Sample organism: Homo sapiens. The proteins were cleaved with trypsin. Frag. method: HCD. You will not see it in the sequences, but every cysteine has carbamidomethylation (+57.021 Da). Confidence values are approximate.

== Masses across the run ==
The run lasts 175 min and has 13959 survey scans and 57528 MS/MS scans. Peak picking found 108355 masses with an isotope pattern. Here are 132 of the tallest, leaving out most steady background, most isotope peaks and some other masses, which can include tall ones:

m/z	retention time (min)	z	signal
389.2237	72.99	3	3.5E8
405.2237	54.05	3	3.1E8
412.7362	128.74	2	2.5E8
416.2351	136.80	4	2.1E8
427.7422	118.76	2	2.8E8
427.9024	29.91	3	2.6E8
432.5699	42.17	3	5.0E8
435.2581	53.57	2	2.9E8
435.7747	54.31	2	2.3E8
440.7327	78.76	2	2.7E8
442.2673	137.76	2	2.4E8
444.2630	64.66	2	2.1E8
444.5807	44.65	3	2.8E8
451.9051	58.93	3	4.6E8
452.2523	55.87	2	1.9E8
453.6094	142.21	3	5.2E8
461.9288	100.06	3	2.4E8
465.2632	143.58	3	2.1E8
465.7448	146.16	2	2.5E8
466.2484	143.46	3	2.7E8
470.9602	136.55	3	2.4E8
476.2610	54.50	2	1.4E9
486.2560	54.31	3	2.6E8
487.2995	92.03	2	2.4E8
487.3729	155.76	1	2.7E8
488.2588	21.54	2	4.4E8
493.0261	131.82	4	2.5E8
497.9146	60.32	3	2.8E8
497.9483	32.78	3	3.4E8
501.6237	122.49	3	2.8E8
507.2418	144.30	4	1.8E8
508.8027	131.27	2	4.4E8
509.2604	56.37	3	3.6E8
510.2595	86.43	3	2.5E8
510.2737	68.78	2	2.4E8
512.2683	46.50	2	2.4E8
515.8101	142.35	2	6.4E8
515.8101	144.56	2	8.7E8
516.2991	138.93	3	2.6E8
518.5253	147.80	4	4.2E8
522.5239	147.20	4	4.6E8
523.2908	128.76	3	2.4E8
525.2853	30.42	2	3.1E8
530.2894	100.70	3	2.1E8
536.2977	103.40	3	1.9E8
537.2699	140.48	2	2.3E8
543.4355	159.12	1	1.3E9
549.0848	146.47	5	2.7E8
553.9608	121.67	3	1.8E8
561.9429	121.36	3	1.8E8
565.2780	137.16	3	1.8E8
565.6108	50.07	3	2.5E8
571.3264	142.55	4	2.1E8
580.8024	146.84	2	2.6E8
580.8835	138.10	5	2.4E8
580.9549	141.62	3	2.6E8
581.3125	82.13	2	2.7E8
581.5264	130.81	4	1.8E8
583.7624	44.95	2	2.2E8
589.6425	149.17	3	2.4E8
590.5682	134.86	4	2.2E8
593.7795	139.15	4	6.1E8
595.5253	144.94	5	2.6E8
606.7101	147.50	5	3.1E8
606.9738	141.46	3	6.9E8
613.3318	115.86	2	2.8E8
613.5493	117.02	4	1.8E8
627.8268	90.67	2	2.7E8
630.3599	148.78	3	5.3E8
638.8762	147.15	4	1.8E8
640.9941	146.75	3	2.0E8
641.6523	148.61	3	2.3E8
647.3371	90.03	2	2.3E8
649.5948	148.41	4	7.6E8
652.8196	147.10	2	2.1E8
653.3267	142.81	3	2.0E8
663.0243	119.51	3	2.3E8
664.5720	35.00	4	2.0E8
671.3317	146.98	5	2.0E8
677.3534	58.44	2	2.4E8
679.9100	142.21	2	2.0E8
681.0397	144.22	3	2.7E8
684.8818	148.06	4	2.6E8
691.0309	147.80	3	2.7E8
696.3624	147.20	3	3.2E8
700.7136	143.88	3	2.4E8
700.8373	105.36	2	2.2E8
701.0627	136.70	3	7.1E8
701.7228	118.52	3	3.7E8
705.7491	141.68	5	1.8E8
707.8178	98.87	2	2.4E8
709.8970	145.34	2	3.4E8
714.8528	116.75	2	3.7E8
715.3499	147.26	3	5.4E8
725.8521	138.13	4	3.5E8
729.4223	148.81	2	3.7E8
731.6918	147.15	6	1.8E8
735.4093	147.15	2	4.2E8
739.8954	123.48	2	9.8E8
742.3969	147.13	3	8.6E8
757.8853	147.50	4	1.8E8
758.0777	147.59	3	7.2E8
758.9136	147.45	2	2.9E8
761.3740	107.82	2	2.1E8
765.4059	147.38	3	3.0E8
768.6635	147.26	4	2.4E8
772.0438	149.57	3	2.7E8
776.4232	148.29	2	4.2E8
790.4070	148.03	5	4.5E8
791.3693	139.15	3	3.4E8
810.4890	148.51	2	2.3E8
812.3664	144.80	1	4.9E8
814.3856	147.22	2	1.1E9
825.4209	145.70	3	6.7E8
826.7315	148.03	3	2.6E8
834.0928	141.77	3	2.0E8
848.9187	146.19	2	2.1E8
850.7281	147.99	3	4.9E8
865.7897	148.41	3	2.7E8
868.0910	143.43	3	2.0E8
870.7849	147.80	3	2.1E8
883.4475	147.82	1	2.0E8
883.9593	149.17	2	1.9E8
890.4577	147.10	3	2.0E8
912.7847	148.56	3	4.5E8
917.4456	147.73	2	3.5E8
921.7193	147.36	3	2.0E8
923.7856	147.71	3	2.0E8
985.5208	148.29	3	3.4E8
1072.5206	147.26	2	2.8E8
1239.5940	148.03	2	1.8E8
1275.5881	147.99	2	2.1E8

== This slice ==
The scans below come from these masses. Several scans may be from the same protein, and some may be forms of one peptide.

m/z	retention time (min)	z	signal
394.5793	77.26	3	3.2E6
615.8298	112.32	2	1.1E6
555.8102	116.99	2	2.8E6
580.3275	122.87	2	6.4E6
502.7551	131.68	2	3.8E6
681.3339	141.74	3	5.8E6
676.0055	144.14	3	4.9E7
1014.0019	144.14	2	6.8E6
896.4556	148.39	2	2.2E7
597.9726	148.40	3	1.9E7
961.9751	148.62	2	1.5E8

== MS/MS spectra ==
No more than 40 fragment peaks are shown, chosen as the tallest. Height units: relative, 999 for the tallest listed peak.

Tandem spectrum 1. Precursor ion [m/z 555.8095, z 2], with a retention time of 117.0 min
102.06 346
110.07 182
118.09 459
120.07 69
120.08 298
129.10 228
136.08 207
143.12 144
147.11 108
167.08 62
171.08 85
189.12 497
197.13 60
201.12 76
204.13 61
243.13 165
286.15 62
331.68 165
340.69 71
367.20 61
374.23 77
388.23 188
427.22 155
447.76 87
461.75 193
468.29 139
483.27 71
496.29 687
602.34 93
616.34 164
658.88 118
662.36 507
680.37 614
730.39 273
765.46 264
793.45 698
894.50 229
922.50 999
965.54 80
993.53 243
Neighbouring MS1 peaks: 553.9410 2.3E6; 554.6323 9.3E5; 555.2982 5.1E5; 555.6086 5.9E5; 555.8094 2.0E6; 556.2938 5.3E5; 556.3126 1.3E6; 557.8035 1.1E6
Best hit: REPLPSLEAV (secure, 99%)
Protein: Syntaxin-binding protein 1 (STXBP1, P61764)
Fragment annotation: 118.09 is y1; 189.12 is y2; 286.15 is b2; 496.29 is b4; 680.37 is b6; 340.69 is b6++; 793.45 is b7; 922.50 is b8; 461.75 is b8++; 993.53 is b9; 662.36 is b6-H2O; 331.68 is b6-H2O++; 388.23 is b7-H2O++; 468.29 is a4; 765.46 is a7; 894.50 is a8; 965.54 is a9; 201.12 is internal SL; 243.13 is internal LE; 427.22 is internal PSLE; 102.06 is immonium E

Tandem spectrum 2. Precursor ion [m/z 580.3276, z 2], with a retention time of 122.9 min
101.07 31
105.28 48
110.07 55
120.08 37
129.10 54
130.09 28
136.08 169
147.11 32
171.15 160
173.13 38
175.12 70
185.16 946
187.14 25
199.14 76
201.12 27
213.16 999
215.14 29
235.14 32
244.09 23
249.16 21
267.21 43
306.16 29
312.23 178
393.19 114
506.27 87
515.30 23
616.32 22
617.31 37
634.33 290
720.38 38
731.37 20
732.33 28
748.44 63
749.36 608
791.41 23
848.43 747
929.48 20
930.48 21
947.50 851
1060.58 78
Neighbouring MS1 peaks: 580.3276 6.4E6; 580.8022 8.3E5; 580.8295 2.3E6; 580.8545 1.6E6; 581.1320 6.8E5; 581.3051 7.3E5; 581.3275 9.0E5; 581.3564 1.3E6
Best hit: VLVVDQLSMR (secure, 99%)
Protein: Syntaxin-binding protein 1 (STXBP1, P61764)
Fragment annotation: 175.12 is y1; 306.16 is y2; 393.19 is y3; 506.27 is y4; 634.33 is y5; 749.36 is y6; 848.43 is y7; 947.50 is y8; 1060.58 is y9; 213.16 is b2; 312.23 is b3; 616.32 is y5-H2O; 617.31 is y5-NH3; 732.33 is y6-NH3; 929.48 is y8-H2O; 930.48 is y8-NH3; 185.16 is a2; 171.15 is internal VV-CO; 173.13 is internal LS-CO; 199.14 is internal VV; 201.12 is internal LS; 244.09 is internal DQ; 101.07 is immonium Q

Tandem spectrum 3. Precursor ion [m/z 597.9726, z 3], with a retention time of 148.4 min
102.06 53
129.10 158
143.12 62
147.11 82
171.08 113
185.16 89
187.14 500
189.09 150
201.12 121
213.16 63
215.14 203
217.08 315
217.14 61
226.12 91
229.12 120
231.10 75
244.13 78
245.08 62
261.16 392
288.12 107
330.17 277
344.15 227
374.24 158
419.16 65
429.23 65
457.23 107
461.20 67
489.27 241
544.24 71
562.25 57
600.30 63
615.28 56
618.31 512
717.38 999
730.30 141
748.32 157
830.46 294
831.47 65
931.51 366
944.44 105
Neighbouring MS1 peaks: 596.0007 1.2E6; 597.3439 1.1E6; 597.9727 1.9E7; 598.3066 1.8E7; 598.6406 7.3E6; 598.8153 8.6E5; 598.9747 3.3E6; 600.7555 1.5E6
Best hit: TDIMTEGITIVEDINK (secure, 99%)
Protein: Syntaxin-binding protein 1 (STXBP1, P61764)
Fragment annotation: 147.11 is y1; 261.16 is y2; 374.24 is y3; 489.27 is y4; 618.31 is y5; 717.38 is y6; 830.46 is y7; 931.51 is y8; 217.08 is b2; 330.17 is b3; 461.20 is b4; 562.25 is b5; 748.32 is b7; 129.10 is y1-H2O; 244.13 is y2-NH3; 600.30 is y5-H2O; 544.24 is b5-H2O; 730.30 is b7-H2O; 944.44 is b9-H2O; 189.09 is a2; 185.16 is internal IV-CO; 187.14 is internal IT-CO; 201.12 is internal DI-CO; 213.16 is internal IV; 215.14 is internal IT; 229.12 is internal DI; 231.10 is internal TE; 245.08 is internal ED; 288.12 is internal TEG; 344.15 is internal VED; 419.16 is internal MTEG; 457.23 is internal IVED; 102.06 is immonium E

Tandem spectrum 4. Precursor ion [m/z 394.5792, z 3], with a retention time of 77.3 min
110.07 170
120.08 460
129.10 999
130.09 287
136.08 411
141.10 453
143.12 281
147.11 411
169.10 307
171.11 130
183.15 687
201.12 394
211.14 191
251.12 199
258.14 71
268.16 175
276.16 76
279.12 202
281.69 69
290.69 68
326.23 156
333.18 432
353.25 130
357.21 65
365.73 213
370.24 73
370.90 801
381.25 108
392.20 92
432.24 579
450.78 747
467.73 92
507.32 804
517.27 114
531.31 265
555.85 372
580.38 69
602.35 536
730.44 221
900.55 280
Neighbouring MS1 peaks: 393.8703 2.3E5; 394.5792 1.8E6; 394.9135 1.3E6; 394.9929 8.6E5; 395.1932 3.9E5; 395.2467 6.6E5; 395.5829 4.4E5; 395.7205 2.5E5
Best hit: APIGLKAVVGEK (secure, 99%)
Protein: Syntaxin-binding protein 1 (STXBP1, P61764)
Fragment annotation: 147.11 is y1; 276.16 is y2; 333.18 is y3; 432.24 is y4; 531.31 is y5; 602.35 is y6; 730.44 is y7; 365.73 is y7++; 900.55 is y9; 450.78 is y9++; 507.32 is y10++; 555.85 is y11++; 370.90 is y11+++; 169.10 is b2; 580.38 is b6; 290.69 is b6++; 129.10 is y1-H2O; 130.09 is y1-NH3; 258.14 is y2-H2O; 357.21 is y7-NH3++; 281.69 is b6-H2O++; 141.10 is a2; 143.12 is internal IG-CO; 171.11 is internal IG; 183.15 is internal PI-CO; 211.14 is internal PI; 268.16 is internal PIG; 370.24 is internal GLKA; 381.25 is internal PIGL

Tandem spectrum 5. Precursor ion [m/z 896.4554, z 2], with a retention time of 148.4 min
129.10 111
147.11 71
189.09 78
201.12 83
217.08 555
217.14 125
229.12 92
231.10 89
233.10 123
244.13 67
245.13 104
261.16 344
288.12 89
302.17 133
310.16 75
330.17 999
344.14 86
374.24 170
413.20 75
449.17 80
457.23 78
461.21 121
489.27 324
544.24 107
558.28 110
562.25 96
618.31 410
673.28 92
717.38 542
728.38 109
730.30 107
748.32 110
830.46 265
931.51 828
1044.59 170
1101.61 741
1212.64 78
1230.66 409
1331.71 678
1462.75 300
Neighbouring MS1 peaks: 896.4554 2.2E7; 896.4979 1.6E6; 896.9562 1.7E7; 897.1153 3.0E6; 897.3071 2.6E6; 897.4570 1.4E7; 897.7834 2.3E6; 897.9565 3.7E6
Same neutral mass as scan 3, in a different charge state and at about the same time. The peaks in common include scan 3's y1, y2, y3, y4, y5, y6, y7 and y8.
Best hit: TDIMTEGITIVEDINK (secure, 99%)
Protein: Syntaxin-binding protein 1 (STXBP1, P61764)
Fragment annotation: 147.11 is y1; 261.16 is y2; 374.24 is y3; 489.27 is y4; 618.31 is y5; 717.38 is y6; 830.46 is y7; 931.51 is y8; 1044.59 is y9; 1101.61 is y10; 1230.66 is y11; 1331.71 is y12; 1462.75 is y13; 217.08 is b2; 330.17 is b3; 461.21 is b4; 562.25 is b5; 748.32 is b7; 129.10 is y1-H2O; 244.13 is y2-NH3; 1212.64 is y11-H2O; 544.24 is b5-H2O; 673.28 is b6-H2O; 730.30 is b7-H2O; 189.09 is a2; 302.17 is a3; 201.12 is internal DI-CO; 217.14 is internal IM-CO; 229.12 is internal DI; 231.10 is internal TE; 233.10 is internal MT; 245.13 is internal IM; 288.12 is internal TEG; 344.14 is internal VED; 457.23 is internal IVED

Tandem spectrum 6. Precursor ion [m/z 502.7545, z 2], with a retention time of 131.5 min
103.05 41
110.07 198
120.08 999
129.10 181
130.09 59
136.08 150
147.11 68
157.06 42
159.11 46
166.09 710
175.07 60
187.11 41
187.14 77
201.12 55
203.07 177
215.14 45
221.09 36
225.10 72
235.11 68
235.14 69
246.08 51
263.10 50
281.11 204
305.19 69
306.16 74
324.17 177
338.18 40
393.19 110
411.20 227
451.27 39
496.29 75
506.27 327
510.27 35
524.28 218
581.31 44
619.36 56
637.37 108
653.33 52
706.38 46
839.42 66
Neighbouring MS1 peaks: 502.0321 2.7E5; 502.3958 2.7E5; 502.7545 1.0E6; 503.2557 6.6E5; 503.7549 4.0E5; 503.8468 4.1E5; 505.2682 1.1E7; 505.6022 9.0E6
Best hit: SVHSLISDF (secure, 99%)
Protein: Syntaxin-binding protein 1 (STXBP1, P61764)
Fragment annotation: 166.09 is y1; 281.11 is y2; 187.11 is b2; 324.17 is b3; 411.20 is b4; 524.28 is b5; 637.37 is b6; 839.42 is b8; 263.10 is y2-H2O; 306.16 is b3-H2O; 393.19 is b4-H2O; 506.27 is b5-H2O; 619.36 is b6-H2O; 706.38 is b7-H2O; 159.11 is a2; 496.29 is a5; 175.07 is internal SD-CO; 201.12 is internal SL; 203.07 is internal SD; 225.10 is internal HS; 338.18 is internal HSL; 451.27 is internal HSLI; 110.07 is immonium H; 120.08 is immonium F

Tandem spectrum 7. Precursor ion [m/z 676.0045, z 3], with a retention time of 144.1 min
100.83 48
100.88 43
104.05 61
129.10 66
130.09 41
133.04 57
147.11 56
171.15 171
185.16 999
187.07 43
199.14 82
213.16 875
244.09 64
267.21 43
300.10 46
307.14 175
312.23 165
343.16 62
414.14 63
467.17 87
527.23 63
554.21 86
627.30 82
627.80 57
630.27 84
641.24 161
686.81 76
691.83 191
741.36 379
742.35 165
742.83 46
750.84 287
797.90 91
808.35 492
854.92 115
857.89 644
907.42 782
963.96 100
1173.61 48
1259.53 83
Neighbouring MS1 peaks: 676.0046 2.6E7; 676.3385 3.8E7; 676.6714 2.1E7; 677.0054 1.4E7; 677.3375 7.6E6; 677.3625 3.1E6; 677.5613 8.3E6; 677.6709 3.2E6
Relative to scan 2, this peptide measures about 866.35 Da heavier. Recurring here: that scan's b2 and b3. Shifted by that mass: scan 2's y3 to 1259.53 (y10 here).
Best hit: VLVVDQLSMRMLSSCCK (secure, 99%)
Protein: Syntaxin-binding protein 1 (STXBP1, P61764)
Fragment annotation: 147.11 is y1; 307.14 is y2; 467.17 is y3; 554.21 is y4; 641.24 is y5; 1259.53 is y10; 630.27 is y10++; 686.81 is y11++; 750.84 is y12++; 808.35 is y13++; 857.89 is y14++; 907.42 is y15++; 963.96 is y16++; 213.16 is b2; 312.23 is b3; 129.10 is y1-H2O; 130.09 is y1-NH3; 185.16 is a2; 171.15 is internal VV-CO; 199.14 is internal VV; 244.09 is internal DQ; 343.16 is internal VDQ; 104.05 is immonium M; 133.04 is immonium C(cam)

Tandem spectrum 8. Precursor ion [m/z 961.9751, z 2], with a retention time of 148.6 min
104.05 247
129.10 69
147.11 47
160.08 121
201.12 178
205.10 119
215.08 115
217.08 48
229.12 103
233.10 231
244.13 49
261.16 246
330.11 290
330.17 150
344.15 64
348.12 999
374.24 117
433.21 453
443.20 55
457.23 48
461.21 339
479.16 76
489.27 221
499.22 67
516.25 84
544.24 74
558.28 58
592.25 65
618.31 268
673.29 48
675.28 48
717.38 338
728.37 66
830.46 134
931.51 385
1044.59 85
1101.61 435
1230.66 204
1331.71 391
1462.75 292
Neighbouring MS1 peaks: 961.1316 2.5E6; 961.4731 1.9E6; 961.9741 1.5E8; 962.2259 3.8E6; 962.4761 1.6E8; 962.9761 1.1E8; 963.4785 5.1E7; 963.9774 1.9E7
Compared with scan 5, the neutral mass is about 131.04 Da heavier. Shared peaks include that scan's y6, y7, y8, y9, y10, y11, y12 and y13. Shifted by that mass: scan 5's b2 to 348.12 (b3 here), b3 to 461.21 (b4 here), b4 to 592.25 (b5 here).
Best hit: MTDIMTEGITIVEDINK (secure, 99%)
Protein: Syntaxin-binding protein 1 (STXBP1, P61764)
Fragment annotation: 147.11 is y1; 261.16 is y2; 374.24 is y3; 489.27 is y4; 618.31 is y5; 717.38 is y6; 830.46 is y7; 931.51 is y8; 1044.59 is y9; 1101.61 is y10; 1230.66 is y11; 1331.71 is y12; 1462.75 is y13; 233.10 is b2; 348.12 is b3; 461.21 is b4; 592.25 is b5; 129.10 is y1-H2O; 244.13 is y2-NH3; 215.08 is b2-H2O; 330.11 is b3-H2O; 443.20 is b4-H2O; 675.28 is b6-H2O; 205.10 is a2; 433.21 is a4; 201.12 is internal DI-CO; 217.08 is internal TD; 229.12 is internal DI; 330.17 is internal TDI; 344.15 is internal VED; 457.23 is internal IVED; 104.05 is immonium M

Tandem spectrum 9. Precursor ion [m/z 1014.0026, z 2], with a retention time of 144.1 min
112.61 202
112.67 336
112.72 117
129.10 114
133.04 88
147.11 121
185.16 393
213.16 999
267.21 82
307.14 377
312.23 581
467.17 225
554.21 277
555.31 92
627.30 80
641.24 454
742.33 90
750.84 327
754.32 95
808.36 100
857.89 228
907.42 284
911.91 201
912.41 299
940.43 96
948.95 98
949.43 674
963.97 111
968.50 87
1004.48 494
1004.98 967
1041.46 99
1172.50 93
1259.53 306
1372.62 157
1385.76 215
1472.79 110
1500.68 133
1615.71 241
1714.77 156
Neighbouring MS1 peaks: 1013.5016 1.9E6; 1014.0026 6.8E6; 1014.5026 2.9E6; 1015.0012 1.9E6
Best hit: VLVVDQLSMRMLSSCCK selected as M+1 (secure, 99%)
Protein: Syntaxin-binding protein 1 (STXBP1, P61764)
Fragment annotation: 147.11 is y1; 307.14 is y2; 467.17 is y3; 554.21 is y4; 641.24 is y5; 754.32 is y6; 1041.46 is y8; 1172.50 is y9; 1259.53 is y10; 1372.62 is y11; 1500.68 is y12; 750.84 is y12++; 1615.71 is y13; 808.36 is y13++; 1714.77 is y14; 857.89 is y14++; 907.42 is y15++; 963.97 is y16++; 213.16 is b2; 312.23 is b3; 1385.76 is b12; 1472.79 is b13; 129.10 is y1-H2O; 742.33 is y12-NH3++; 185.16 is a2; 133.04 is immonium C(cam)

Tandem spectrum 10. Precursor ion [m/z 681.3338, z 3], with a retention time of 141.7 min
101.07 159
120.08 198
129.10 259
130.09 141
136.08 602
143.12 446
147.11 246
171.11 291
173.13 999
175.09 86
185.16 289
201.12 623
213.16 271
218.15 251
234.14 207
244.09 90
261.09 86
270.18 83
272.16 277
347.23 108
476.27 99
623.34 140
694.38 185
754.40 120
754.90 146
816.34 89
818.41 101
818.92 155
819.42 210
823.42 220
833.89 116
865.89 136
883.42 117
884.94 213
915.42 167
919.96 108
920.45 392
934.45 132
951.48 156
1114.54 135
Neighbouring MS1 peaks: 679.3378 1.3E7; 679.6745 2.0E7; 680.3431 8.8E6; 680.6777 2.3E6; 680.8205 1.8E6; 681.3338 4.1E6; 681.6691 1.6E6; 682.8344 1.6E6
Against scan 7, the neutral mass is about 15.99 Da heavier. The peaks in common include scan 7's b2 and y1. Shifted by that mass, divided by the ion's charge: scan 7's y14++ to 865.89, y15++ to 915.42.
Best hit: VLVVDQLSM[+15.9949]RMLSSCCK (uncertain, 50%); or VLVVDQLSMRM[+15.9949]LSSCCK (outside chance, 35%)
Protein: Syntaxin-binding protein 1 (STXBP1, P61764)
Fragment annotation for the first candidate: 147.11 is y1; 865.89 is y14++; 915.42 is y15++; 213.16 is b2; 129.10 is y1-H2O; 130.09 is y1-NH3; 833.89 is y14-CH4SO++; 883.42 is y15-CH4SO++; 185.16 is a2; 101.07 is immonium Q
Probably mixed in: GIVDQSQQAYQEAFEISK (3+, m/z 681.00): 171.11 is b2; 234.14 is y2; 270.18 is b3; 347.23 is y3; 476.27 is y4; 623.34 is y5; 694.38 is y6; 823.42 is y7; 951.48 is y8; 1114.54 is y9

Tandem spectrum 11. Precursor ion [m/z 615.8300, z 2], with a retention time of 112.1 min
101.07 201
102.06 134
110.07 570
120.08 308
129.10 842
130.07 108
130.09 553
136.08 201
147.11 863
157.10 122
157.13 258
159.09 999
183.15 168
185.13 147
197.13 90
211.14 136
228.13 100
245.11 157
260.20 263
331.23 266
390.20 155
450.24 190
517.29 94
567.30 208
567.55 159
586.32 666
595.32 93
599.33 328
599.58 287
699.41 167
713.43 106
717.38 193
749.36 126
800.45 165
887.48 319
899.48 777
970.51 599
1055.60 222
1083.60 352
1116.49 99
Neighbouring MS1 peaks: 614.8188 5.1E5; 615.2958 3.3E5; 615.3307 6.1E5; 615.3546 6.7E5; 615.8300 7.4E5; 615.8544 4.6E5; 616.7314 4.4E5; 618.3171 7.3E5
Best hit: GVWSTLPVNEK selected as M+1 (probable, 90%)
Fragment annotation: 147.11 is y1; 390.20 is y3; 586.32 is y5; 699.41 is y6; 800.45 is y7; 887.48 is y8; 157.10 is b2; 130.09 is y1-NH3; 129.10 is a2; 183.15 is internal LP-CO; 197.13 is internal PV; 211.14 is internal LP; 102.06 is immonium E; 159.09 is immonium W

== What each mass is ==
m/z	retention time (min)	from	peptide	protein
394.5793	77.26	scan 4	APIGLKAVVGEK	STXBP1
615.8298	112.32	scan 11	GVWSTLPVNEK selected as M+1	-
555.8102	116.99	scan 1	REPLPSLEAV	STXBP1
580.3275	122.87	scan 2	VLVVDQLSMR	STXBP1
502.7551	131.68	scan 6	SVHSLISDF	STXBP1
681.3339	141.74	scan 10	VLVVDQLSM[+15.9949]RMLSSCCK (site uncertain)	STXBP1
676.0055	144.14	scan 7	VLVVDQLSMRMLSSCCK	STXBP1
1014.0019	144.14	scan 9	VLVVDQLSMRMLSSCCK selected as M+1	STXBP1
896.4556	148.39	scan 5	TDIMTEGITIVEDINK	STXBP1
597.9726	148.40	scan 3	TDIMTEGITIVEDINK	STXBP1
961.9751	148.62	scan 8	MTDIMTEGITIVEDINK	STXBP1

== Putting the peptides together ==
- Scans 1, 2, 3, 4, 5, 6, 7, 8, 9 and 10: 7 peptides of Syntaxin-binding protein 1 (STXBP1, P61764). These scans cover residues 2-13, 30-63, 65-74 and 83-91 of its 594 residues.